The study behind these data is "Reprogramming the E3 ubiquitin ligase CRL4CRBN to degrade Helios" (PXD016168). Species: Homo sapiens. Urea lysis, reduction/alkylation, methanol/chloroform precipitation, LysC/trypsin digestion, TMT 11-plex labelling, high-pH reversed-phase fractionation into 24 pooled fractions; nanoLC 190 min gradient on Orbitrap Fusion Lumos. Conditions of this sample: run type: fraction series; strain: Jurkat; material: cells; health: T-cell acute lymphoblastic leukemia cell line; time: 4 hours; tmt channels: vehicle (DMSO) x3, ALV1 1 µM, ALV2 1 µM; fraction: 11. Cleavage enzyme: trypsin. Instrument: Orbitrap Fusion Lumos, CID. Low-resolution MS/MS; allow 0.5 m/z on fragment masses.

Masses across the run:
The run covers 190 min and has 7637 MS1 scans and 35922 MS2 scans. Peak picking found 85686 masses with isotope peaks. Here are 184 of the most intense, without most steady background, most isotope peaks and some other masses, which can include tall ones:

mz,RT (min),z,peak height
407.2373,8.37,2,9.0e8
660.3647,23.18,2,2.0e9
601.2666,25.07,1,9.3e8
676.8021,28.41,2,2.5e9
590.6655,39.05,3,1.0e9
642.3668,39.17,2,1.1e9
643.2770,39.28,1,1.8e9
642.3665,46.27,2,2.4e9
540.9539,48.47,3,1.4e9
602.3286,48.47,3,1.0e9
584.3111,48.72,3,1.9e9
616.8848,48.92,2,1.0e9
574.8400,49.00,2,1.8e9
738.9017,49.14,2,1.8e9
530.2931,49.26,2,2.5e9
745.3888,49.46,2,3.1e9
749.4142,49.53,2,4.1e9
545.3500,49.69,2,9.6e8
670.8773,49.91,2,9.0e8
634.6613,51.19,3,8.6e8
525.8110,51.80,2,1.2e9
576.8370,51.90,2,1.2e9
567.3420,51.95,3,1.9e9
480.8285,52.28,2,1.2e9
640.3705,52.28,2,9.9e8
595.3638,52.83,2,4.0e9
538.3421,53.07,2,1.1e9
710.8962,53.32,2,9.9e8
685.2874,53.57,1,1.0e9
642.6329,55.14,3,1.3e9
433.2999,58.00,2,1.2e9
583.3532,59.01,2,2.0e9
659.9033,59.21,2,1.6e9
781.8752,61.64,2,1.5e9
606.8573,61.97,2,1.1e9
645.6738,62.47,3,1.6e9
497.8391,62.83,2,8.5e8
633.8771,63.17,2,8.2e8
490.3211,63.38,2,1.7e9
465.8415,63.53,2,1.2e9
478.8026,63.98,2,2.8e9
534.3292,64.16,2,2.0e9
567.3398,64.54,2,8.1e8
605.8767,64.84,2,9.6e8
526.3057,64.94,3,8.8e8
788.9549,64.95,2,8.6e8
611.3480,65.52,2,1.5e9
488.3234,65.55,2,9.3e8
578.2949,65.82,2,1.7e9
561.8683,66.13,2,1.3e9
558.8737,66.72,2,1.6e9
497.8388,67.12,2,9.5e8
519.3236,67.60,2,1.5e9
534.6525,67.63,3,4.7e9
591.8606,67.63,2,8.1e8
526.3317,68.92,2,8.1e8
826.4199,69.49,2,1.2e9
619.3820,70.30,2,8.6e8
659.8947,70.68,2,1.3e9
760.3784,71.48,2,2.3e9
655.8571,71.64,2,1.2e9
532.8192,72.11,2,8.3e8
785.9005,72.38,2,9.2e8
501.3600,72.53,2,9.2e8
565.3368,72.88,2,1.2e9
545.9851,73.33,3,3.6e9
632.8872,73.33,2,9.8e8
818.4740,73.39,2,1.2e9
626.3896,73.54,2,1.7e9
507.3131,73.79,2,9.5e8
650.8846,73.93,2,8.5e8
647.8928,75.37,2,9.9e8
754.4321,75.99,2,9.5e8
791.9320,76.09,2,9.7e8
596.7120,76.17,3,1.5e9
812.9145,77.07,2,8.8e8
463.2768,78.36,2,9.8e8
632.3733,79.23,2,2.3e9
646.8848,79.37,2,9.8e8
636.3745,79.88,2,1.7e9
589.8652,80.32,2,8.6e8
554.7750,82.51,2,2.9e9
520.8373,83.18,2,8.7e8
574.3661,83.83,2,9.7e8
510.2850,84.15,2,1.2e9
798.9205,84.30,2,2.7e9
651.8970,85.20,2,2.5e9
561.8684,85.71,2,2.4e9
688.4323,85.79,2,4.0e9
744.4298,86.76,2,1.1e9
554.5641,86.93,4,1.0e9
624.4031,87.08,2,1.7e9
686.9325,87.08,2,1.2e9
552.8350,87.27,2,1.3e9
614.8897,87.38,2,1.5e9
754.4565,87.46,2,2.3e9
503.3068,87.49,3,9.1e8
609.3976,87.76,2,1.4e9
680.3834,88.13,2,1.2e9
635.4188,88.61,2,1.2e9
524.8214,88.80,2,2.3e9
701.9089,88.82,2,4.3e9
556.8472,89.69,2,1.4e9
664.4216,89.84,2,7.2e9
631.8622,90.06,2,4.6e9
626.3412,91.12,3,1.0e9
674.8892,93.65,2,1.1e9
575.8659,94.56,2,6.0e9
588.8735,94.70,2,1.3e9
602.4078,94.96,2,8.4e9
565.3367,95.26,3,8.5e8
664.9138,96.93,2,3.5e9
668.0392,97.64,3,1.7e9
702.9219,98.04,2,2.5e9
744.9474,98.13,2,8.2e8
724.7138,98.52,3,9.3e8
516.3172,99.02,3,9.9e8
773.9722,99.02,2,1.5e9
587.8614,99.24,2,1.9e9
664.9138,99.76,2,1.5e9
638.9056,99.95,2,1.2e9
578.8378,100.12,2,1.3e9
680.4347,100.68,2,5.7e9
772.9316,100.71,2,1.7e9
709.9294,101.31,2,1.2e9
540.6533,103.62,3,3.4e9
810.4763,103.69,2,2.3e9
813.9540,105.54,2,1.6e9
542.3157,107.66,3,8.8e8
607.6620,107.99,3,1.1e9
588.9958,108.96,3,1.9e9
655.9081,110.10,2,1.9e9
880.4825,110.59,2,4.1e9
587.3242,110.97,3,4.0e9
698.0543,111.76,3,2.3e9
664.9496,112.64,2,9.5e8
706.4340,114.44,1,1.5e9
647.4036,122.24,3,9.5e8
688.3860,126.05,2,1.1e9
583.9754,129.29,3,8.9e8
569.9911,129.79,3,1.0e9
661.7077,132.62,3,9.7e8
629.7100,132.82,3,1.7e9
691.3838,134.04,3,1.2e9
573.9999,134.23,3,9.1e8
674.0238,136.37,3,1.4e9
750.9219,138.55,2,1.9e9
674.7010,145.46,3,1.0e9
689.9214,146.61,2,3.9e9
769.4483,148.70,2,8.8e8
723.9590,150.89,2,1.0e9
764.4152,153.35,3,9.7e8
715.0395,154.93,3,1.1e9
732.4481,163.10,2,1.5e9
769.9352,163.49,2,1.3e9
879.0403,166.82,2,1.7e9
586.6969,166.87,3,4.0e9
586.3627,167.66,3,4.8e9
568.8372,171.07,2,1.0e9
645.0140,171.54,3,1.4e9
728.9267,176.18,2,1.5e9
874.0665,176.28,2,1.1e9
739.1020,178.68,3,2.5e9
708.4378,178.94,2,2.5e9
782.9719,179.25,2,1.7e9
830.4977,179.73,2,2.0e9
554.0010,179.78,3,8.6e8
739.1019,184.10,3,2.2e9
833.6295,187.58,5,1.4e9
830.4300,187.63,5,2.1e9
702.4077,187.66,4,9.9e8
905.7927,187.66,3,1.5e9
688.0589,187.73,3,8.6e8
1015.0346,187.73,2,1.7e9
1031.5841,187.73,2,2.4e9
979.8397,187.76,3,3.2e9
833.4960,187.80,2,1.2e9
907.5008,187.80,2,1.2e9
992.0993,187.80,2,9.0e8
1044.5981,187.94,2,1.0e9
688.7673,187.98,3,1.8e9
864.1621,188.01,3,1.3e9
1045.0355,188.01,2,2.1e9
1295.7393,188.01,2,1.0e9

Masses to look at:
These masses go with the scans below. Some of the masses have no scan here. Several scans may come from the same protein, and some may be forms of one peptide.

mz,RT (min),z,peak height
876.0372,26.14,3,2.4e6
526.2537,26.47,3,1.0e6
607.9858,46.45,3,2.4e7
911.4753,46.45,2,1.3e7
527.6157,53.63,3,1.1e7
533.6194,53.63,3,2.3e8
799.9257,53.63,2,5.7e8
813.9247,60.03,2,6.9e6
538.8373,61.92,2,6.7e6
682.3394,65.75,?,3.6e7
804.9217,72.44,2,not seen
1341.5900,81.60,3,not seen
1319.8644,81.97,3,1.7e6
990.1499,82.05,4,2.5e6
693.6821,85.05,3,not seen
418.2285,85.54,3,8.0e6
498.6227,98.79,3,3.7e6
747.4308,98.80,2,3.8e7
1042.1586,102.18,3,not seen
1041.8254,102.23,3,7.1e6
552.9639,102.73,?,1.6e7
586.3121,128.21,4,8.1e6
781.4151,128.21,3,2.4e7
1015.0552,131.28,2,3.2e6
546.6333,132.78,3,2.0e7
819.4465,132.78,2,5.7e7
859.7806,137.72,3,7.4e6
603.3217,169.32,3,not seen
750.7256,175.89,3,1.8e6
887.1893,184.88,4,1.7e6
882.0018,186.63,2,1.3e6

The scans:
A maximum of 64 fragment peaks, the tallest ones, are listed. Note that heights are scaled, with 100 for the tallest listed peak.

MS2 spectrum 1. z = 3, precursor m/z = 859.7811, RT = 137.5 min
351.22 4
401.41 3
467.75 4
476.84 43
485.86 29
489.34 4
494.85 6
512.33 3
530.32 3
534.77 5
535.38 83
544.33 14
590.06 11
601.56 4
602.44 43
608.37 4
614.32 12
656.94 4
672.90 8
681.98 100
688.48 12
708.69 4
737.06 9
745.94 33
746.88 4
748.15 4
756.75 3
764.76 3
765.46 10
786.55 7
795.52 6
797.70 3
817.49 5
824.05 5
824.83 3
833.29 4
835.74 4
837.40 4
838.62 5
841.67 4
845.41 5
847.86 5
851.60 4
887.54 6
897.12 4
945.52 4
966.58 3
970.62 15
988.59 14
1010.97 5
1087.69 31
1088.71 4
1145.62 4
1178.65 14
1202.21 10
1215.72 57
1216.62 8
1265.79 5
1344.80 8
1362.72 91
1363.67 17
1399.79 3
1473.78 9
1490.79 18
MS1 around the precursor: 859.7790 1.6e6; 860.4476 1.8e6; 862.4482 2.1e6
ID: [TMT6plex]-SATLPSTTVQPSPDDYGTELLR
Confidence: 99%
Other possibilities: none
Fragment assignments:
- y3, 401.41
- b3, 489.34
- y4-H2O, 512.33
- y4, 530.32
- b9(2+), 544.33
- y10(2+), 590.06
- b4, 602.44
- y5-NH3, 614.32
- b11(2+), 656.94
- y12-H2O(2+), 672.90
- y12(2+), 681.98
- y6, 688.48
- y13-H2O(2+), 737.06
- y13(2+), 745.94
- b6, 786.55
- y14(2+), 795.52
- y7, 851.60
- b7, 887.54
- b16(2+), 945.52
- y8, 966.58
- b8-H2O, 970.62
- b8 or y18(2+), 988.59
- b9, 1087.69
- b9 M+1, 1088.71
- b20(2+), 1145.62
- y10, 1178.65
- b21(2+), 1202.21
- b10, 1215.72
- b10 M+1, 1216.62
- y11, 1265.79
- y12, 1362.72
- y12 M+1, 1363.67
- b12, 1399.79
- y13-NH3, 1473.78
- y13, 1490.79

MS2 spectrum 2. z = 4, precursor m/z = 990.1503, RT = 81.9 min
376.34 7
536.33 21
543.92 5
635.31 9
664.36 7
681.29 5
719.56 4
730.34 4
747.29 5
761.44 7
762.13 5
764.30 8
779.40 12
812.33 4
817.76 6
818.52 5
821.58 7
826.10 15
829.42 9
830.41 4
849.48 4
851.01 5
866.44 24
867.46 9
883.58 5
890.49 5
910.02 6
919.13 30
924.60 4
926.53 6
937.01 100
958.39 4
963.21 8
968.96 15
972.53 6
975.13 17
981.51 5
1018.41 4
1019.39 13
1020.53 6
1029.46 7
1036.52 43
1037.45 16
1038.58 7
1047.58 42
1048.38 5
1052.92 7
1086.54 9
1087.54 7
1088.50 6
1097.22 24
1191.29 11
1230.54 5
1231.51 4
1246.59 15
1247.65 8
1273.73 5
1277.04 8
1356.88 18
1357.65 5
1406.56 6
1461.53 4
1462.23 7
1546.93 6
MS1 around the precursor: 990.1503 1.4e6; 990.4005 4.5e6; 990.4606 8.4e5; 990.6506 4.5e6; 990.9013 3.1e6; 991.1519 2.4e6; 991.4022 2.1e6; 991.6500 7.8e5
ID: NNC[Carbamidomethyl]FVESGQPIC[Carbamidomethyl]GNGMVEQGEEC[Carbamidomethyl]DC[Carbamidomethyl]GYSDQC[Carbamidomethyl]K[TMT6plex]
Confidence: 99%
Other possibilities: none
Fragment assignments:
- y1, 376.34
- y2, 536.33
- y7(2+), 543.92
- b5, 635.31
- y3, 664.36
- y9(2+), 681.29
- b6-NH3, 747.29
- b6, 764.30
- y4, 779.40
- y11(2+), 826.10
- y5-NH3, 849.48
- y5, 866.44
- y5 M+1, 867.46
- b16(2+), 883.58
- y13(2+), 919.13
- b9-H2O, 1018.41
- b9-NH3, 1019.39
- b9-NH3 M+1, 1020.53
- y6, 1029.46
- b9, 1036.52
- b9 M+1, 1037.45
- y15(2+), 1047.58
- y7, 1086.54
- y7 M+1, 1087.54
- y16(2+), 1097.22
- y18(2+), 1191.29
- y8 or b11, 1246.59
- y21(2+) or b24(2+), 1356.88
- b12, 1406.56
- y23(2+), 1461.53

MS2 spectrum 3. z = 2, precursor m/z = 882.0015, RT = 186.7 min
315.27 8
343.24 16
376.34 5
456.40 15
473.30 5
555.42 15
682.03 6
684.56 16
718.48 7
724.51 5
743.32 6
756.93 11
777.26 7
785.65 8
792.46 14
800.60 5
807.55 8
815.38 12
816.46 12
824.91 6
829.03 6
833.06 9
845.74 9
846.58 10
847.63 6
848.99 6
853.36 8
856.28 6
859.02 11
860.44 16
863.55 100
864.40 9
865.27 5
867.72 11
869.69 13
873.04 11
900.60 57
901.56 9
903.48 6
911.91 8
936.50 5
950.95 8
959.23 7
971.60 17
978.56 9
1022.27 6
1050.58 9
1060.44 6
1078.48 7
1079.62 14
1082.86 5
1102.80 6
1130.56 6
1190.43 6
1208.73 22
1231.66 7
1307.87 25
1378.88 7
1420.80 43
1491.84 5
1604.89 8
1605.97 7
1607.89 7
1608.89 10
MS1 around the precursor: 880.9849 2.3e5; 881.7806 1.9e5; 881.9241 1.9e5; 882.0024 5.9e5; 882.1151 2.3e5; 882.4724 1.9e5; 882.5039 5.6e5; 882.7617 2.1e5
ID: [TMT6plex]-IIVETDAPYFLPR
Confidence: 99%
Other possibilities: none
Fragment assignments:
- a1, 315.27
- b1, 343.24
- b2, 456.40
- b3, 555.42
- b4, 684.56
- b5, 785.65
- y6, 792.46
- y7-NH3, 846.58
- y7-NH3 M+1, 847.63
- y7, 863.55
- y7 M+1, 864.40
- p-H2O(2+), 873.04
- b6, 900.60
- b6 M+1, 901.56
- b7, 971.60
- y8, 978.56
- b8-H2O, 1050.58
- y9, 1079.62
- y10, 1208.73
- b9, 1231.66
- y11, 1307.87
- b10, 1378.88
- y12, 1420.80
- b11, 1491.84

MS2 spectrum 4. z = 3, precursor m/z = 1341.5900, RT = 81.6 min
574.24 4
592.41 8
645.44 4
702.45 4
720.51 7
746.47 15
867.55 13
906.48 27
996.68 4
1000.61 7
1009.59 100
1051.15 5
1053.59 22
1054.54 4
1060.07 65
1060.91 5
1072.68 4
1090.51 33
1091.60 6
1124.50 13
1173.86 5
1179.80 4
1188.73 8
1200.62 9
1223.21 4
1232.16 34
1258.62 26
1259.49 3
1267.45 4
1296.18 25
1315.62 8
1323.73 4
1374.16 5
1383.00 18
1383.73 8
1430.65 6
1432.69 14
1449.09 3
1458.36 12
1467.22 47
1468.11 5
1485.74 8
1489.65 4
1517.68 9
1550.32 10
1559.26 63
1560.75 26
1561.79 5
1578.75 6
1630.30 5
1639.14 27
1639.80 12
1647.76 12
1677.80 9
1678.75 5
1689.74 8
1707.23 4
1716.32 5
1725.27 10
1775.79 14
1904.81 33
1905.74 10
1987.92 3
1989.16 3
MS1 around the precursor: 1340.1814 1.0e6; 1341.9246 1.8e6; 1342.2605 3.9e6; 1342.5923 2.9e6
ID: [TMT6plex]-SQEATC[Carbamidomethyl]PSPASSGASQETPNEC[Carbamidomethyl]SDDFGEFQSEK[TMT6plex]
Confidence: 99%
Other possibilities: none
Fragment assignments:
- b3, 574.24
- y3, 592.41
- b4, 645.44
- y4-H2O, 702.45
- y4, 720.51
- b5, 746.47
- y5, 867.55
- b6, 906.48
- y6, 996.68
- y15(2+), 1009.59
- y16-H2O(2+), 1051.15
- y7, 1053.59
- y7 M+1, 1054.54
- y16(2+), 1060.07
- b8, 1090.51
- b8 M+1, 1091.60
- y17(2+), 1124.50
- y18(2+), 1188.73
- y8, 1200.62
- y19-H2O(2+), 1223.21
- y19(2+), 1232.16
- b10, 1258.62
- b10 M+1, 1259.49
- y20(2+), 1267.45
- y21(2+), 1296.18
- y9, 1315.62
- y23-H2O(2+), 1374.16
- y23(2+), 1383.00
- y10, 1430.65
- b12, 1432.69
- y25-H2O(2+), 1458.36
- y25(2+), 1467.22
- b26(2+), 1485.74
- b13, 1489.65
- y11, 1517.68
- y27-H2O(2+), 1550.32
- y27(2+), 1559.26
- b14, 1560.75
- b14 M+1, 1561.79
- b28(2+), 1578.75
- y28-H2O(2+), 1630.30
- y28(2+), 1639.14
- b15, 1647.76
- y12, 1677.80
- y12 M+1, 1678.75
- y29(2+), 1689.74
- b30-H2O(2+), 1707.23
- y30(2+), 1725.27
- b16, 1775.79
- b17, 1904.81
- b17 M+1, 1905.74
- b18-H2O, 1987.92

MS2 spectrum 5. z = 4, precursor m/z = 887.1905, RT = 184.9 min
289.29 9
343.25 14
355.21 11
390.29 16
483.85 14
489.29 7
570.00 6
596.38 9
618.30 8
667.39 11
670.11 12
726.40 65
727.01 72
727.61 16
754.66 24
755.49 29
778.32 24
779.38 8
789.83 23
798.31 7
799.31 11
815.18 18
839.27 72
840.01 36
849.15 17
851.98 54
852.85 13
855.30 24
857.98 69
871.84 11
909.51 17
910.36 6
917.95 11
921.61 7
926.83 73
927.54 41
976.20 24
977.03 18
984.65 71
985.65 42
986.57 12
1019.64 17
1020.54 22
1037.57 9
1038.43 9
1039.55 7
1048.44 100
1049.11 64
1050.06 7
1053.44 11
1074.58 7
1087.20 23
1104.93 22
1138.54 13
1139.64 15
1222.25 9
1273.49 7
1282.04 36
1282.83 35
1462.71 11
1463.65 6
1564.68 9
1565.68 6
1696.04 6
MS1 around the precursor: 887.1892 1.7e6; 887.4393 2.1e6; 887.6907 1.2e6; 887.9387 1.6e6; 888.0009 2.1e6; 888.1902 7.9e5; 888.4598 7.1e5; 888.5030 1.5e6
ID: [TMT6plex]-LPGVASTEPEQLGSVPTDESAITQMC[Carbamidomethyl]EVTGGR
Confidence: 99%
Other possibilities: none
Fragment assignments:
- y3, 289.29
- b1, 343.25
- y4, 390.29
- y5, 489.29
- y10(2+), 570.00
- b4, 596.38
- y6, 618.30
- b5, 667.39
- b11(2+), 670.11
- b12(2+) or a6, 726.40
- b6, 754.66
- y7, 778.32
- y7 M+1, 779.38
- b7, 855.30
- y8, 909.51
- y8 M+1, 910.36
- y17(2+), 926.83
- y18(2+), 976.20
- b8, 984.65
- b8 M+1, 985.65
- y19(2+), 1019.64
- y9-NH3, 1020.54
- y9, 1037.57
- y20(2+), 1048.44
- y21(2+), 1104.93
- y10, 1138.54
- y24(2+), 1282.04

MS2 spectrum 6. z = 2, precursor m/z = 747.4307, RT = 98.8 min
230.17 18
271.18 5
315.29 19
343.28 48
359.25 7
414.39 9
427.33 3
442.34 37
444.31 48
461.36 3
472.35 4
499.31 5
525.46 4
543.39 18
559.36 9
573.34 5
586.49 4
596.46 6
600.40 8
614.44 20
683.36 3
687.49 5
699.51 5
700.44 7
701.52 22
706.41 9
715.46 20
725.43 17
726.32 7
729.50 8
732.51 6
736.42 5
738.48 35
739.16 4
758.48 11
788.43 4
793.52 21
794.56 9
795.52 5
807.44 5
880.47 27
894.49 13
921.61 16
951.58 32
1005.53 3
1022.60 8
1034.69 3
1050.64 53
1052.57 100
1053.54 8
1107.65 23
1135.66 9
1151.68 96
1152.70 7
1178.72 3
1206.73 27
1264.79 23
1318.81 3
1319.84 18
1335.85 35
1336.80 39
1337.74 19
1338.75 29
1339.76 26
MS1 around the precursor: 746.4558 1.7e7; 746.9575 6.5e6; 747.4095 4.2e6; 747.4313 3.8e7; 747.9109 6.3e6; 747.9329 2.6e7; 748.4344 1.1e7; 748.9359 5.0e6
ID: [TMT6plex]-LVTASGYEGVLR
Confidence: 99%
Other possibilities: none
Fragment assignments:
- y2-NH3, 271.18
- a1, 315.29
- b1, 343.28
- a2, 414.39
- y4-NH3, 427.33
- b2, 442.34
- y4, 444.31
- b3-H2O, 525.46
- b3, 543.39
- y5, 573.34
- a4, 586.49
- b4-H2O, 596.46
- b4, 614.44
- b5-H2O, 683.36
- b5, 701.52
- y6, 736.42
- p-H2O(2+), 738.48
- b6, 758.48
- y7, 793.52
- y7 M+1, 794.56
- y8, 880.47
- b7, 921.61
- y9, 951.58
- a8, 1022.60
- y10-H2O, 1034.69
- b8, 1050.64
- y10, 1052.57
- y10 M+1, 1053.54
- b9, 1107.65
- y11, 1151.68
- y11 M+1, 1152.70
- a10, 1178.72
- b10, 1206.73
- b11, 1319.84

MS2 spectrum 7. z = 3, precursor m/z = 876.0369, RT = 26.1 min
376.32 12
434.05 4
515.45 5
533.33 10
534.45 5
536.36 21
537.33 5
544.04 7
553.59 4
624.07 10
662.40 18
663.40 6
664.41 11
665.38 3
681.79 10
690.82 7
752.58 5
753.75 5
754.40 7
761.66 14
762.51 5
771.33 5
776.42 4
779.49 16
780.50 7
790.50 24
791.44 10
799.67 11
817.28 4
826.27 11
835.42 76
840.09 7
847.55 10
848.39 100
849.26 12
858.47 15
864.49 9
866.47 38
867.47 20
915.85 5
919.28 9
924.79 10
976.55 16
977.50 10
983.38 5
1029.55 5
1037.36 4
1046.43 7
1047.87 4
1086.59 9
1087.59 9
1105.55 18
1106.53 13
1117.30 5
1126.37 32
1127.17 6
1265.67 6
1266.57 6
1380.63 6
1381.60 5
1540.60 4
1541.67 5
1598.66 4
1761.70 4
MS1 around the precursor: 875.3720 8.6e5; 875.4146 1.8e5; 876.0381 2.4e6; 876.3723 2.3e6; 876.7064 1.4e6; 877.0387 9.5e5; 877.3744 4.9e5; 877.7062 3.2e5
Compared with scan 2, this peptide measures about 1331.48 Da lighter. Shared peaks include that scan's y3, y4, y5, y6, y7, y7(2+), y11(2+) and y13(2+).
ID: [TMT6plex]-GM[Oxidation]VEQGEEC[Carbamidomethyl]DC[Carbamidomethyl]GYSDQC[Carbamidomethyl]K[TMT6plex]
Confidence: 99%
Other possibilities: none
Fragment assignments:
- y1, 376.32
- b3, 533.33
- y2, 536.36
- y2 M+1, 537.33
- y7(2+), 544.04
- y8(2+), 624.07
- b4, 662.40
- b4 M+1, 663.40
- y3, 664.41
- y3 M+1, 665.38
- b10(2+), 690.82
- y4, 779.49
- y4 M+1, 780.50
- b5 or b12-H2O(2+), 790.50
- b12(2+), 799.67
- y11(2+), 826.27
- b6, 847.55
- y5-H2O, 848.39
- y5-H2O M+1, 849.26
- y5, 866.47
- y5 M+1, 867.47
- y13(2+), 919.28
- b14(2+), 924.79
- b7, 976.55
- b7 M+1, 977.50
- y6, 1029.55
- y7, 1086.59
- b8-H2O, 1087.59
- b8, 1105.55
- b8 M+1, 1106.53
- b17(2+), 1126.37
- b9, 1265.67
- b10, 1380.63
- b10 M+1, 1381.60
- b11, 1540.60
- y12-H2O, 1761.70

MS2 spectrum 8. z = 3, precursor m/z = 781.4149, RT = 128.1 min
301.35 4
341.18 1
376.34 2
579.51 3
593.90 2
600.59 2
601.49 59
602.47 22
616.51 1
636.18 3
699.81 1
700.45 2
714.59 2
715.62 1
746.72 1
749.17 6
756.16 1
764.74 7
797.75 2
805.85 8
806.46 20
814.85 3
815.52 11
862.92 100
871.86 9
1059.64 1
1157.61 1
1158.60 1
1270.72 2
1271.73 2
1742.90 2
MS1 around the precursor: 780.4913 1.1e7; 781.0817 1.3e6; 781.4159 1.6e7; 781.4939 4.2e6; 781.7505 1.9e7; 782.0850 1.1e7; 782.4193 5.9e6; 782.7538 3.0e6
ID: [TMT6plex]-YQEYTNELQETLPQK[TMT6plex]
Confidence: 90%
Other possibilities: none
Fragment assignments:
- y3(2+), 301.35
- y1, 376.34
- b7(2+), 579.51
- y3, 601.49
- y3 M+1, 602.47
- b8(2+), 636.18
- y4, 714.59
- y4 M+1, 715.62
- b10(2+), 764.74
- b11-H2O(2+), 805.85
- b11(2+), 814.85
- y5, 815.52
- b12-H2O(2+), 862.92
- b12(2+), 871.86
- b7, 1157.61
- b8, 1270.72

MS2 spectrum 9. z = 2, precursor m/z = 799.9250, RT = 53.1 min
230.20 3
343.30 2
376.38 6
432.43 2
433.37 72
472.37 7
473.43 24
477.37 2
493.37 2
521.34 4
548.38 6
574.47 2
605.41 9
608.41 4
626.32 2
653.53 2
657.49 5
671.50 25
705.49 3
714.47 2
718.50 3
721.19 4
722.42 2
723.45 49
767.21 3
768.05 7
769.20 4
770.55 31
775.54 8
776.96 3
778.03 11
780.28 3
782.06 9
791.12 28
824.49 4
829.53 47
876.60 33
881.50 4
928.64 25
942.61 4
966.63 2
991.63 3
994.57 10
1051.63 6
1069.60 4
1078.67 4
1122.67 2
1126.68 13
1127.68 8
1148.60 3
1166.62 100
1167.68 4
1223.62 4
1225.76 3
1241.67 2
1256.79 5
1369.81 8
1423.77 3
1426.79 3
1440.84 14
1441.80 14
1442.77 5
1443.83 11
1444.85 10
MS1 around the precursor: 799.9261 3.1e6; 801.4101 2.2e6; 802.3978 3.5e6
ID: [TMT6plex]-GSFSDTGLGDGK[TMT6plex]
Confidence: 99%
Other possibilities: none
Fragment assignments:
- y1, 376.38
- y2, 433.37
- a3, 493.37
- b3, 521.34
- y3, 548.38
- y4, 605.41
- b4, 608.41
- b5-H2O, 705.49
- y5, 718.50
- b5, 723.45
- y6, 775.54
- p-H2O(2+), 791.12
- b6, 824.49
- y7, 876.60
- b7, 881.50
- a8, 966.63
- y8, 991.63
- b8, 994.57
- b9, 1051.63
- y9, 1078.67
- b10-H2O, 1148.60
- b10, 1166.62
- b10 M+1, 1167.68
- b11, 1223.62
- y10, 1225.76

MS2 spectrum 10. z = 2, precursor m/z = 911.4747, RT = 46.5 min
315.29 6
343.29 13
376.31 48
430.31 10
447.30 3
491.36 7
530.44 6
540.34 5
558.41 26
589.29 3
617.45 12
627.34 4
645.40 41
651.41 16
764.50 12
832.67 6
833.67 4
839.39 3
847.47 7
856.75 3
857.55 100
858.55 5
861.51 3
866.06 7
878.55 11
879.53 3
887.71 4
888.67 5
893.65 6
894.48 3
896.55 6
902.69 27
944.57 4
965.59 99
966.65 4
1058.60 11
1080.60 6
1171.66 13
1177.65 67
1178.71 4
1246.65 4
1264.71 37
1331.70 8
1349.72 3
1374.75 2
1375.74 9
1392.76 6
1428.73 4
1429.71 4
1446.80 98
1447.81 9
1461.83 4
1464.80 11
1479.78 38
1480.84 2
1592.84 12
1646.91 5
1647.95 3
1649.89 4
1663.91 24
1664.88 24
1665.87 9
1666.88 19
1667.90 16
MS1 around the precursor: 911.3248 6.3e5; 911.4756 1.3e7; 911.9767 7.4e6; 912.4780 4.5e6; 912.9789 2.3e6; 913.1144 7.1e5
ID: [TMT6plex]-LSQSPDSNLC[Carbamidomethyl]DK[TMT6plex]
Confidence: 99%
Other possibilities: none
Fragment assignments:
- a1, 315.29
- b1, 343.29
- y1, 376.31
- b2, 430.31
- y2, 491.36
- a3, 530.44
- b3-H2O, 540.34
- b3, 558.41
- y8(2+), 589.29
- a4, 617.45
- b4-H2O, 627.34
- b4, 645.40
- y3, 651.41
- y4, 764.50
- b6-H2O, 839.39
- b6, 857.55
- b6 M+1, 858.55
- y5-NH3, 861.51
- y5, 878.55
- y5 M+1, 879.53
- p-H2O(2+), 902.69
- b7, 944.57
- y6, 965.59
- y6 M+1, 966.65
- b8, 1058.60
- y7, 1080.60
- b9, 1171.66
- y8, 1177.65
- y8 M+1, 1178.71
- y9-H2O, 1246.65
- y9, 1264.71
- b10, 1331.70
- y10-H2O, 1374.75
- y10-NH3, 1375.74
- y10, 1392.76
- b11-H2O, 1428.73
- b11, 1446.80
- b11 M+1, 1447.81
- y11-H2O, 1461.83
- y11, 1479.78
- y11 M+1, 1480.84

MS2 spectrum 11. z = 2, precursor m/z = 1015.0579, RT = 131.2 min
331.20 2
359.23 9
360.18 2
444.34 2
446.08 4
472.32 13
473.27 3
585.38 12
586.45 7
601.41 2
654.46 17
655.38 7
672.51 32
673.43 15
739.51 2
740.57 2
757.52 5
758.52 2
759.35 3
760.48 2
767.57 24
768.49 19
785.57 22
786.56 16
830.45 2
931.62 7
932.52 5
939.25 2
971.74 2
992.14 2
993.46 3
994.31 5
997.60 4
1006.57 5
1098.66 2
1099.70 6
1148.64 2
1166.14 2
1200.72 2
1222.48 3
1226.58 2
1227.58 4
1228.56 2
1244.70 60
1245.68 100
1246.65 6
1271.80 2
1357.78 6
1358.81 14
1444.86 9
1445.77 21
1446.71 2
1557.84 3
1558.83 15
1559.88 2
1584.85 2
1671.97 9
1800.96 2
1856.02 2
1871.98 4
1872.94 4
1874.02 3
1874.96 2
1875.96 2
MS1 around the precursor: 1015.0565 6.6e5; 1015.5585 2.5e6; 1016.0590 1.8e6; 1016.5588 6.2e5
ID: [TMT6plex]-EILSIPSETASPEASLR
Confidence: 99%
Other possibilities: none
Fragment assignments:
- b1, 359.23
- b1 M+1, 360.18
- a2, 444.34
- b2, 472.32
- b2 M+1, 473.27
- b3, 585.38
- b4-H2O or y6-H2O, 654.46
- b4 or y6, 672.51
- a5, 757.52
- y7, 759.35
- y7 M+1, 760.48
- b5-H2O, 767.57
- b5, 785.57
- y8, 830.45
- y9, 931.62
- y9 M+1, 932.52
- b8, 1098.66
- y12-NH3, 1227.58
- y12-NH3 M+1, 1228.56
- y12, 1244.70
- y14, 1444.86
- y15, 1557.84

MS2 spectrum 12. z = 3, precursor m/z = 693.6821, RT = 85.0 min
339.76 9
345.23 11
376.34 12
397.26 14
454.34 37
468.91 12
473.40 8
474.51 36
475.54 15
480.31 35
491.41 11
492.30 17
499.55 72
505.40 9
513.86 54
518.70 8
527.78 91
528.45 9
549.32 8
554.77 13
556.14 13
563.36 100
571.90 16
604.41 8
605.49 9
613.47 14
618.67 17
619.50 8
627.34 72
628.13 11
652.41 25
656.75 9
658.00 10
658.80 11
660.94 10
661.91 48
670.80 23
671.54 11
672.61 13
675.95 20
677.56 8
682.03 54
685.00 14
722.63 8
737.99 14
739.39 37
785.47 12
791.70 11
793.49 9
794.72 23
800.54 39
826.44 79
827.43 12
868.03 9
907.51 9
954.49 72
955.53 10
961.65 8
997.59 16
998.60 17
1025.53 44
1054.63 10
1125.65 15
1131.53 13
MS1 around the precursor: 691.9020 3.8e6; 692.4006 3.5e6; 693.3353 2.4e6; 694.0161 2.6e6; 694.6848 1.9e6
ID: [TMT6plex]-LHPTDNFAQSSC[Carbamidomethyl]FGLR
Confidence: 99%
Other possibilities: none
Fragment assignments:
- b4(2+), 339.76
- y3, 345.23
- b5(2+), 397.26
- b6(2+), 454.34
- b2, 480.31
- y4, 492.30
- b7(2+), 527.78
- a3, 549.32
- b8(2+), 563.36
- b9(2+), 627.34
- y5, 652.41
- b10-H2O(2+), 661.91
- b10(2+), 670.80
- y6, 739.39
- b12-H2O(2+), 785.47
- b5, 793.49
- b12(2+), 794.72
- y14(2+), 800.54
- y7, 826.44
- y7 M+1, 827.43
- b13(2+), 868.03
- b6, 907.51
- y8, 954.49
- y8 M+1, 955.53
- y9, 1025.53
- b7, 1054.63
- b8, 1125.65

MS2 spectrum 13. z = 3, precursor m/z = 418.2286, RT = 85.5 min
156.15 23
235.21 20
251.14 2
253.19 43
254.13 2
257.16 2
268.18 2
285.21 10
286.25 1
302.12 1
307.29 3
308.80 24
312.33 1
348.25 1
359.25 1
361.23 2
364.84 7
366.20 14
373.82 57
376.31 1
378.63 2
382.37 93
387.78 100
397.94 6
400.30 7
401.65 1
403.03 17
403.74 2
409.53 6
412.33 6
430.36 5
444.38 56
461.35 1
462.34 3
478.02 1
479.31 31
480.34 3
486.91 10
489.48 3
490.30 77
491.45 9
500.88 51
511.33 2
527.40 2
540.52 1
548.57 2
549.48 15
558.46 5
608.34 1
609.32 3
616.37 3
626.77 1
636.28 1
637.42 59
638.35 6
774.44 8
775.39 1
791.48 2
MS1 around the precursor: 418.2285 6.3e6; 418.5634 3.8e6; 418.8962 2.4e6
ID: [TMT6plex]-MEFHLIPH
Confidence: 99%
Other possibilities: none
Fragment assignments:
- y1, 156.15
- y2-H2O, 235.21
- y2, 253.19
- y5(2+), 308.80
- b1, 361.23
- y3, 366.20
- y6(2+), 382.37
- b4(2+), 387.78
- b5(2+), 444.38
- a2, 462.34
- y4, 479.31
- y4 M+1, 480.34
- b2, 490.30
- b2 M+1, 491.45
- b6(2+), 500.88
- b7(2+), 549.48
- a3, 609.32
- y5, 616.37
- b3, 637.42
- b3 M+1, 638.35
- b4, 774.44
- b4 M+1, 775.39

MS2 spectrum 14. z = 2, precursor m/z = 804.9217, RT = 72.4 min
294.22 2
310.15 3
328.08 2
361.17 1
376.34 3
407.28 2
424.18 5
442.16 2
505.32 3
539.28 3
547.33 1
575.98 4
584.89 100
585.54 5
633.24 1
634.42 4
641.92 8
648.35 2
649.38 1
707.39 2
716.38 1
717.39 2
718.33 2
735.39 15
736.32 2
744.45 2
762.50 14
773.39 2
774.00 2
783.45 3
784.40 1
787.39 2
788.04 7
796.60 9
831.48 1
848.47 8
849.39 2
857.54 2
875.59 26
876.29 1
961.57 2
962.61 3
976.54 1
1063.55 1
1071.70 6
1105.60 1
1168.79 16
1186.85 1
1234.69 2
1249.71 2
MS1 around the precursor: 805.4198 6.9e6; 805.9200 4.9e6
ID: [TMT6plex]-MWTPTEEEK[TMT6plex]
Confidence: 85%
Other possibilities: none
Fragment assignments:
- y1, 376.34
- y2, 505.32
- y3, 634.42
- b3, 648.35
- y6, 961.57

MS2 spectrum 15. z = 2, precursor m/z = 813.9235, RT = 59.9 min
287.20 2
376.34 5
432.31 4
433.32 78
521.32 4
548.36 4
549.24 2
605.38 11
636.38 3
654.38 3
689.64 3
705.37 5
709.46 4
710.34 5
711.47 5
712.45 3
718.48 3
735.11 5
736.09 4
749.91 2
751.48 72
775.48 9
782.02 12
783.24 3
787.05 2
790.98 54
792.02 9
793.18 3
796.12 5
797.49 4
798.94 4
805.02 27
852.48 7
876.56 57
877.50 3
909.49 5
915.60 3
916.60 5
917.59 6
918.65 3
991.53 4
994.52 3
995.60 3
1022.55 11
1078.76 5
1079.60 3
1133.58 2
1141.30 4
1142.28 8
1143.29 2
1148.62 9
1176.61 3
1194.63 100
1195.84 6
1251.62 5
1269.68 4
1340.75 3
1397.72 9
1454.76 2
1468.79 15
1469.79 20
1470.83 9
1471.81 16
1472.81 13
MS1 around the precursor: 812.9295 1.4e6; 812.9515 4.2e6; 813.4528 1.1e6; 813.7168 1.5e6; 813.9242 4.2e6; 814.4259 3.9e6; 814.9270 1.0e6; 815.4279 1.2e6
Relative to scan 9, the neutral mass is about 28.00 Da heavier. Shared peaks include scan 9's y2, y3, y4, y5, y6, y7, y8 and y9. Shifted by that mass: scan 9's b4 to 636.38, b5 to 751.48, b6 to 852.48, b7 to 909.49, b8 to 1022.55.
ID: [TMT6plex]-GS[Formyl]FSDTGLGDGK[TMT6plex]
Confidence: 75%
Other possibilities: [TMT6plex]-GSFS[Formyl]DTGLGDGK[TMT6plex] - 15%
The peaks do not settle the modification site.
Fragment assignments (best match):
- b1, 287.20
- y1, 376.34
- y2, 433.32
- a3, 521.32
- y3, 548.36
- y4, 605.38
- b4, 636.38
- y5, 718.48
- b5, 751.48
- y6, 775.48
- p-H2O(2+), 805.02
- b6, 852.48
- y7, 876.56
- y7 M+1, 877.50
- b7, 909.49
- y8, 991.53
- a8, 994.52
- b8, 1022.55
- y9, 1078.76
- b9, 1079.60
- b10-H2O, 1176.61
- b10, 1194.63
- b11, 1251.62
- y11, 1340.75

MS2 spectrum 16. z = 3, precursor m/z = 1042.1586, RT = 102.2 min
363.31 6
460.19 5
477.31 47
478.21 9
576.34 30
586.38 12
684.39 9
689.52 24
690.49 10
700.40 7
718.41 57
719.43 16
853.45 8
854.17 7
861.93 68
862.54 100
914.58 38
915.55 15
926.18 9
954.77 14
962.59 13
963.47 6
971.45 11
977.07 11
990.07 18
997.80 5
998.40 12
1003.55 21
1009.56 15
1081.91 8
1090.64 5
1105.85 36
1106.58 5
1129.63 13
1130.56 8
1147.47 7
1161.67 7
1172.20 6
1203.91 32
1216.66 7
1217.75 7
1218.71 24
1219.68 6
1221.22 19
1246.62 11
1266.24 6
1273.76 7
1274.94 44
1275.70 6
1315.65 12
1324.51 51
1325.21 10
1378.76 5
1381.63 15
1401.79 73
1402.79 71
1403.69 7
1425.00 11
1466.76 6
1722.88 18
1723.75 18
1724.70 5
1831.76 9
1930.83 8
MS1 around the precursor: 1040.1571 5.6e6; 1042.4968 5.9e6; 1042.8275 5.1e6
ID: [TMT6plex]-SQSWPVGASSGQPC[Carbamidomethyl]SC[Carbamidomethyl]Q[Deamidated]QC[Carbamidomethyl]LLVNSTR
Confidence: 55%
Other possibilities: [TMT6plex]-SQSWPVGASSGQ[Deamidated]PC[Carbamidomethyl]SC[Carbamidomethyl]QQC[Carbamidomethyl]LLVNSTR - 15%; [TMT6plex]-SQSWPVGASSGQPC[Carbamidomethyl]SC[Carbamidomethyl]QQ[Deamidated]C[Carbamidomethyl]LLVNSTR - 15%
Fragment assignments (best match):
- y3, 363.31
- y4-NH3, 460.19
- y4, 477.31
- y4 M+1, 478.21
- y5, 576.34
- y6, 689.52
- y6 M+1, 690.49
- b4-H2O, 700.40
- b4, 718.41
- b4 M+1, 719.43
- y14-H2O(2+), 853.45
- y14(2+), 862.54
- b6, 914.58
- b6 M+1, 915.55
- y16(2+), 954.77
- y8, 962.59
- y8 M+1, 963.47
- b7, 971.45
- y17(2+), 998.40
- b18(2+), 1081.91
- y9, 1090.64
- y20(2+), 1105.85
- b9, 1129.63
- b9 M+1, 1130.56
- y22(2+), 1203.91
- b10, 1216.66
- b20(2+), 1218.71
- b21-H2O(2+), 1266.24
- b11, 1273.76
- b21(2+), 1274.94
- b22-H2O(2+), 1315.65
- b22(2+), 1324.51
- b23(2+), 1381.63
- b12, 1401.79
- b12 M+1, 1402.79
- b24(2+), 1425.00
- y12, 1466.76

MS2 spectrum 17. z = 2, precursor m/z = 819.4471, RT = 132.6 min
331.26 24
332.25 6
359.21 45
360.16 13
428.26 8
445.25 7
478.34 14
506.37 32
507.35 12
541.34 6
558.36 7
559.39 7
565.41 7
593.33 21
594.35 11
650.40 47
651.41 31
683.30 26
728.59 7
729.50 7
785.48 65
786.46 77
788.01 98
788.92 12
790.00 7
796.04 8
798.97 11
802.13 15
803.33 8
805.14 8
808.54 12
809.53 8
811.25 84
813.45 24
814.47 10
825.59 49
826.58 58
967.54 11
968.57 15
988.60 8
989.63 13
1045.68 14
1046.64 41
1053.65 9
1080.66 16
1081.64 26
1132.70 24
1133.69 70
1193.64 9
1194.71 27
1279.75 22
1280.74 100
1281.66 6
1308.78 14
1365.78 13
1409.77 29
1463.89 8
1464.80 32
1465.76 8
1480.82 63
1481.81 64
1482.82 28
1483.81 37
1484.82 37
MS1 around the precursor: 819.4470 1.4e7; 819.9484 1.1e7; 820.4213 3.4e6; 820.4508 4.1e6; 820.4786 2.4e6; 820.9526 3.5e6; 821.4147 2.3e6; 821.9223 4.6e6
ID: [TMT6plex]-EFSGYPGLLNGVR
Confidence: 99%
Other possibilities: none
Fragment assignments:
- y3 or a1, 331.26
- b1, 359.21
- b1 M+1, 360.16
- y4-NH3, 428.26
- y4, 445.25
- a2, 478.34
- b2, 506.37
- b2 M+1, 507.35
- y5-NH3, 541.34
- y5, 558.36
- a3, 565.41
- b3, 593.33
- b4, 650.40
- y7, 728.59
- a5, 785.48
- y8-NH3, 808.54
- b5, 813.45
- b5 M+1, 814.47
- y8, 825.59
- b7, 967.54
- y9, 988.60
- y10, 1045.68
- b8, 1080.66
- y11, 1132.70
- b9, 1193.64
- y12, 1279.75
- b12, 1463.89

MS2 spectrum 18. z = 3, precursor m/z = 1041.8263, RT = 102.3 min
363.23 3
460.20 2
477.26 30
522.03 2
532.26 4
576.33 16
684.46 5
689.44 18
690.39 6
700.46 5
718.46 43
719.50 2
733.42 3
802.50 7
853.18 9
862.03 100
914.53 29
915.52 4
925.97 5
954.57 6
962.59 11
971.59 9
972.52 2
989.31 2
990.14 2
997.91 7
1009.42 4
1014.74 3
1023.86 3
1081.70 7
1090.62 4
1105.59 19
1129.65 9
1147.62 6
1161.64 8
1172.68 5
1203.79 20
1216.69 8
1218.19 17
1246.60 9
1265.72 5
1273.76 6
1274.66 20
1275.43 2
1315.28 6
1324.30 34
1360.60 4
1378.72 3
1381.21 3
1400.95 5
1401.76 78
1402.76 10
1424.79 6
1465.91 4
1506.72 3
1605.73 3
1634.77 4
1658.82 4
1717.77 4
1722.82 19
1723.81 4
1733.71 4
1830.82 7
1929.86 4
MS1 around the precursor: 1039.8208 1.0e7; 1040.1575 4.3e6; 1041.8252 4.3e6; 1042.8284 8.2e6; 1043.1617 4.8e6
ID: [TMT6plex]-SQSWPVGASSGQPC[Carbamidomethyl]SC[Carbamidomethyl]QQC[Carbamidomethyl]LLVNSTR
Confidence: 99%
Other possibilities: none
Fragment assignments:
- y3, 363.23
- y4-NH3, 460.20
- y4, 477.26
- b3, 532.26
- y5, 576.33
- y6, 689.44
- b4-H2O, 700.46
- b4, 718.46
- b4 M+1, 719.50
- y12(2+), 733.42
- y7, 802.50
- y14-H2O(2+), 853.18
- y14(2+), 862.03
- b6, 914.53
- b6 M+1, 915.52
- y15(2+), 925.97
- y8, 962.59
- b7, 971.59
- b7 M+1, 972.52
- y17(2+), 997.91
- b18(2+), 1081.70
- y9, 1090.62
- y20(2+), 1105.59
- b9, 1129.65
- b19(2+), 1161.64
- y22(2+), 1203.79
- b10, 1216.69
- b20(2+), 1218.19
- b21-H2O(2+), 1265.72
- b11, 1273.76
- b21(2+), 1274.66
- b22-H2O(2+), 1315.28
- b22(2+), 1324.30
- y11-H2O, 1360.60
- y11, 1378.72
- b23(2+), 1381.21
- b12, 1401.76
- b12 M+1, 1402.76
- b24(2+), 1424.79
- b14, 1658.82
- y14, 1722.82
- y14 M+1, 1723.81

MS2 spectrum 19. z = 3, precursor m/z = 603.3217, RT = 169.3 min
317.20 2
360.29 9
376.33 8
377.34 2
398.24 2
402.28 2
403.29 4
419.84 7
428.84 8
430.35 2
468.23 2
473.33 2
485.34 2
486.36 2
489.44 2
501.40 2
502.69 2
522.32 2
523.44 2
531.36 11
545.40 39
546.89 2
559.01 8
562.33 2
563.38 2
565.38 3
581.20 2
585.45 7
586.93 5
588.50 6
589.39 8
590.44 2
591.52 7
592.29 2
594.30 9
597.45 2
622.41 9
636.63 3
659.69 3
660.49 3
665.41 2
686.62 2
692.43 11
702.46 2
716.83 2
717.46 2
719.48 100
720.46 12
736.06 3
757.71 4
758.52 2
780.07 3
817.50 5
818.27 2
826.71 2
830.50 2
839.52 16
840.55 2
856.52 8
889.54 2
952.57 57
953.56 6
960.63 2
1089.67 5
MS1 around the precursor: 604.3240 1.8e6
ID: [TMT6plex]-WFEFLHPGQVYR
Confidence: 99%
Other possibilities: none
Fragment assignments:
- y6(2+), 360.29
- y7(2+), 428.84
- b6(2+) or b2-H2O, 545.40
- y9(2+), 559.01
- y4, 565.38
- b7(2+), 594.30
- y5, 622.41
- b9(2+), 686.62
- b3, 692.43
- y6, 719.48
- y6 M+1, 720.46
- b10(2+), 736.06
- b11(2+), 817.50
- b4, 839.52
- b4 M+1, 840.55
- y7, 856.52
- b5, 952.57
- b5 M+1, 953.56
- b6, 1089.67

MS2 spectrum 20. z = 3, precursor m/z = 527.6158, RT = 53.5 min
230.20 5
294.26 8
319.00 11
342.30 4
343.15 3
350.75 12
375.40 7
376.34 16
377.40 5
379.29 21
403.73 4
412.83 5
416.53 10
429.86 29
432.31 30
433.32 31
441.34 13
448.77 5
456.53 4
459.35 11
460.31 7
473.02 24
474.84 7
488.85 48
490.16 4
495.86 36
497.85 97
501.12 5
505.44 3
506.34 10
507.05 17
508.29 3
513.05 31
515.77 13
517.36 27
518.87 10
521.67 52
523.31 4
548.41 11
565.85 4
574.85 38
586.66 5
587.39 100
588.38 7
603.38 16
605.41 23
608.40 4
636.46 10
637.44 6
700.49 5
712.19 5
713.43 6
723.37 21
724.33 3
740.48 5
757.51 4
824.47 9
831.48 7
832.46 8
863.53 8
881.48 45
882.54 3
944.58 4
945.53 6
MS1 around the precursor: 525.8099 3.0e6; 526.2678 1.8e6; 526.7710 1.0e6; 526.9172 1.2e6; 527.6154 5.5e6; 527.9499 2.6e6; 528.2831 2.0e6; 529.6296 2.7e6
ID: unknown

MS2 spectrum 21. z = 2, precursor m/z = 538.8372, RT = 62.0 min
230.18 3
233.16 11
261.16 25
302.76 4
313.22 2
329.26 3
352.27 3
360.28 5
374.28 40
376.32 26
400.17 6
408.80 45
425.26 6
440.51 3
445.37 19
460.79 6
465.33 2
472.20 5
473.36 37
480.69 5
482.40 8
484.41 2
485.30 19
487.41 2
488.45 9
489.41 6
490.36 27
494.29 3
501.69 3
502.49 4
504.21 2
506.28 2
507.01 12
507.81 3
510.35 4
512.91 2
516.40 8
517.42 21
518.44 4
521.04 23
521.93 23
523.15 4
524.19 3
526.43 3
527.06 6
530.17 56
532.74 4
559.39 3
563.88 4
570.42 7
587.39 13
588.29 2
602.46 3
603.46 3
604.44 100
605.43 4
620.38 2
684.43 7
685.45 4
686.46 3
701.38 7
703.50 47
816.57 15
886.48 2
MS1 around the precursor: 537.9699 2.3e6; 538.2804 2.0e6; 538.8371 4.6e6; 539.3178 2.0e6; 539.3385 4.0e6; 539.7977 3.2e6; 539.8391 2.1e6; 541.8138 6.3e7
ID: LFLVNNK[TMT6plex]
Confidence: 99%
Other possibilities: none
Fragment assignments:
- a2, 233.16
- b2, 261.16
- b3, 374.28
- y1, 376.32
- y5(2+), 408.80
- a4, 445.37
- b4, 473.36
- y2, 490.36
- p-H2O(2+), 530.17
- a5, 559.39
- b5-NH3, 570.42
- b5, 587.39
- b5 M+1, 588.29
- y3, 604.44
- y3 M+1, 605.43
- b6-NH3, 684.43
- b6, 701.38
- y4, 703.50
- y5, 816.57

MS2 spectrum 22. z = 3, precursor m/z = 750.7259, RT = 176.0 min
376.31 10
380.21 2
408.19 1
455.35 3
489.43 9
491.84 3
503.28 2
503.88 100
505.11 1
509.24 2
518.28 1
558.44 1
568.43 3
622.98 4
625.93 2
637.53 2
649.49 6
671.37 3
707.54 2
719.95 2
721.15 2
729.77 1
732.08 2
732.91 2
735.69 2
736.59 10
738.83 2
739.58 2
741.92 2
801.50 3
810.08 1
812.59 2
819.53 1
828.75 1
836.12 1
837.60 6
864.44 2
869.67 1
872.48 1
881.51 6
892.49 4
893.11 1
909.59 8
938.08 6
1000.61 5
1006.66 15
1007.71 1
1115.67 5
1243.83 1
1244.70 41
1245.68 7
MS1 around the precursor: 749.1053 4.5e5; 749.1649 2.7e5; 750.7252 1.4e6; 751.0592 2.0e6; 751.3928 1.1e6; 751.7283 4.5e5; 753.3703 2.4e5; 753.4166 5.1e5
ID: [TMT6plex]-YMLVTYDEPPYC[Carbamidomethyl]IK[TMT6plex]
Confidence: 99%
Other possibilities: none
Fragment assignments:
- y1, 376.31
- y5(2+), 455.35
- y2, 489.43
- y6(2+), 503.88
- y7(2+), 568.43
- b8(2+), 622.98
- b3, 637.53
- y3, 649.49
- b9(2+), 671.37
- b4, 736.59
- b11(2+), 801.50
- b5, 837.60
- b12(2+), 881.51
- y5-NH3, 892.49
- y5, 909.59
- b13(2+), 938.08
- b6, 1000.61
- y6, 1006.66
- y6 M+1, 1007.71
- b7, 1115.67
- b8, 1244.70
- b8 M+1, 1245.68

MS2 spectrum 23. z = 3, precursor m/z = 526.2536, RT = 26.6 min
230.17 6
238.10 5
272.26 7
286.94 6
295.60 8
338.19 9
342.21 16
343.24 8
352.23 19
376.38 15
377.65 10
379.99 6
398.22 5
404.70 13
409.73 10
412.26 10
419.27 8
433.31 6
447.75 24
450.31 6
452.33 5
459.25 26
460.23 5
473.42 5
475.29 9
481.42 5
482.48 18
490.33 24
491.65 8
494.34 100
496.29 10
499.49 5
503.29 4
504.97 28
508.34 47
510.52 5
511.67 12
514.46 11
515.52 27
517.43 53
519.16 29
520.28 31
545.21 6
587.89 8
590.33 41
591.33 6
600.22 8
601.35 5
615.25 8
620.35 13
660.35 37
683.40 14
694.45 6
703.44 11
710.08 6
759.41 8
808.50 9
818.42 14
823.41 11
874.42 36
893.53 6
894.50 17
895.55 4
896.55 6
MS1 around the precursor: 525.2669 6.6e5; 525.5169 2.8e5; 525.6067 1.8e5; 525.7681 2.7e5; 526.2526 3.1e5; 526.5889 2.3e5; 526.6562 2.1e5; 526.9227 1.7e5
ID: [TMT6plex]-DAEDVDLN[Deamidated]HYR
Confidence: 99%
Other possibilities: none
Fragment assignments:
- y2, 338.19
- y5(2+), 352.23
- b2-H2O, 398.22
- y6(2+), 409.73
- y7(2+), 459.25
- y3, 475.29
- b7(2+), 494.34
- p-H2O(3+), 520.28
- b3, 545.21
- y4, 590.33
- y4 M+1, 591.33
- b9(2+), 620.35
- b4, 660.35
- y5, 703.44
- b5, 759.41
- y6, 818.42
- b6, 874.42

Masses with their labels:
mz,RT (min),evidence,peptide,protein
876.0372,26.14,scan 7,[TMT6plex]-GM[Oxidation]VEQGEEC[Carbamidomethyl]DC[Carbamidomethyl]GYSDQC[Carbamidomethyl]K[TMT6plex],ADAM10
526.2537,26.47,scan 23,[TMT6plex]-DAEDVDLN[Deamidated]HYR,PPP1R7
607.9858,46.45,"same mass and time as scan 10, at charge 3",[TMT6plex]-LSQSPDSNLC[Carbamidomethyl]DK[TMT6plex],ARMC8
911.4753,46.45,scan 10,[TMT6plex]-LSQSPDSNLC[Carbamidomethyl]DK[TMT6plex],ARMC8
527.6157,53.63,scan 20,unknown,-
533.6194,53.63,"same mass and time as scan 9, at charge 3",[TMT6plex]-GSFSDTGLGDGK[TMT6plex],THRAP3
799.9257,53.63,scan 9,[TMT6plex]-GSFSDTGLGDGK[TMT6plex],THRAP3
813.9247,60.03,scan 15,[TMT6plex]-GS[Formyl]FSDTGLGDGK[TMT6plex] (site uncertain),THRAP3
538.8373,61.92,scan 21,LFLVNNK[TMT6plex],PPP1R7
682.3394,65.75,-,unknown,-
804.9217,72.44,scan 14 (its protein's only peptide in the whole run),[TMT6plex]-MWTPTEEEK[TMT6plex],DOCK3 (rests on one peptide)
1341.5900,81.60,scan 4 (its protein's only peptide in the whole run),[TMT6plex]-SQEATC[Carbamidomethyl]PSPASSGASQETPNEC[Carbamidomethyl]SDDFGEFQSEK[TMT6plex],SYNRG (rests on one peptide)
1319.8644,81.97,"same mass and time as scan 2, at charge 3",NNC[Carbamidomethyl]FVESGQPIC[Carbamidomethyl]GNGMVEQGEEC[Carbamidomethyl]DC[Carbamidomethyl]GYSDQC[Carbamidomethyl]K[TMT6plex],ADAM10
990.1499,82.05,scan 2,NNC[Carbamidomethyl]FVESGQPIC[Carbamidomethyl]GNGMVEQGEEC[Carbamidomethyl]DC[Carbamidomethyl]GYSDQC[Carbamidomethyl]K[TMT6plex],ADAM10
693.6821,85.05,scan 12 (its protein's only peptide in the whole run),[TMT6plex]-LHPTDNFAQSSC[Carbamidomethyl]FGLR,PBLD (rests on one peptide)
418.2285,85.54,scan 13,[TMT6plex]-MEFHLIPH,DTX1
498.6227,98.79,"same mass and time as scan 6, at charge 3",[TMT6plex]-LVTASGYEGVLR,DTX1
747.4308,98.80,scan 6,[TMT6plex]-LVTASGYEGVLR,DTX1
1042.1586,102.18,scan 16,[TMT6plex]-SQSWPVGASSGQPC[Carbamidomethyl]SC[Carbamidomethyl]Q[Deamidated]QC[Carbamidomethyl]LLVNSTR (uncertain),DTX1
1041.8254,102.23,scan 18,[TMT6plex]-SQSWPVGASSGQPC[Carbamidomethyl]SC[Carbamidomethyl]QQC[Carbamidomethyl]LLVNSTR,DTX1
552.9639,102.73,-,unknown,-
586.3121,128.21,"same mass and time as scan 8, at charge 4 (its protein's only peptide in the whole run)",[TMT6plex]-YQEYTNELQETLPQK[TMT6plex],TBK1 (rests on one peptide)
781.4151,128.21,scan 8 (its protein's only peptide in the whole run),[TMT6plex]-YQEYTNELQETLPQK[TMT6plex],TBK1 (rests on one peptide)
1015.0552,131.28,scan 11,[TMT6plex]-EILSIPSETASPEASLR,ZBTB40
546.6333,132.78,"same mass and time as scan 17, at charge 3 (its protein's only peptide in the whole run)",[TMT6plex]-EFSGYPGLLNGVR,WDR89 (rests on one peptide)
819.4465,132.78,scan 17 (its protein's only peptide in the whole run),[TMT6plex]-EFSGYPGLLNGVR,WDR89 (rests on one peptide)
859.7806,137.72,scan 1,[TMT6plex]-SATLPSTTVQPSPDDYGTELLR,ZBTB40
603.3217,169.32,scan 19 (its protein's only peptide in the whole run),[TMT6plex]-WFEFLHPGQVYR,CTC1 (rests on one peptide)
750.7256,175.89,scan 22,[TMT6plex]-YMLVTYDEPPYC[Carbamidomethyl]IK[TMT6plex],INTS6L
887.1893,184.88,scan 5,[TMT6plex]-LPGVASTEPEQLGSVPTDESAITQMC[Carbamidomethyl]EVTGGR,INTS6L
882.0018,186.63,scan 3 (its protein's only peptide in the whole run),[TMT6plex]-IIVETDAPYFLPR,TATDN2 (rests on one peptide)

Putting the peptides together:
- Scans 1 and 11: 2 peptides of Zinc finger and BTB domain-containing protein 40 (ZBTB40, Q9NUA8). These scans cover residues 446-467 and 611-627 of its 1239 residues.
- Scans 2 and 7: 2 peptides of Disintegrin and metalloproteinase domain-containing protein 10 (ADAM10, O14672). These scans cover residues 449-480 of its 748 residues.
- Scans 5 and 22: 2 peptides of Integrator complex subunit 6-like (INTS6L, Q5JSJ4). These scans cover residues 50-63 and 175-206 of its 861 residues.
- Scans 6, 13, 16 and 18: 3 peptides of E3 ubiquitin-protein ligase DTX1 (DTX1, Q86Y01). These scans cover residues 187-212, 418-429 and 487-494 of its 620 residues.
- Scans 21 and 23: 2 peptides of Protein phosphatase 1 regulatory subunit 7 (PPP1R7, Q15435). These scans cover residues 77-87 and 169-175 of its 360 residues.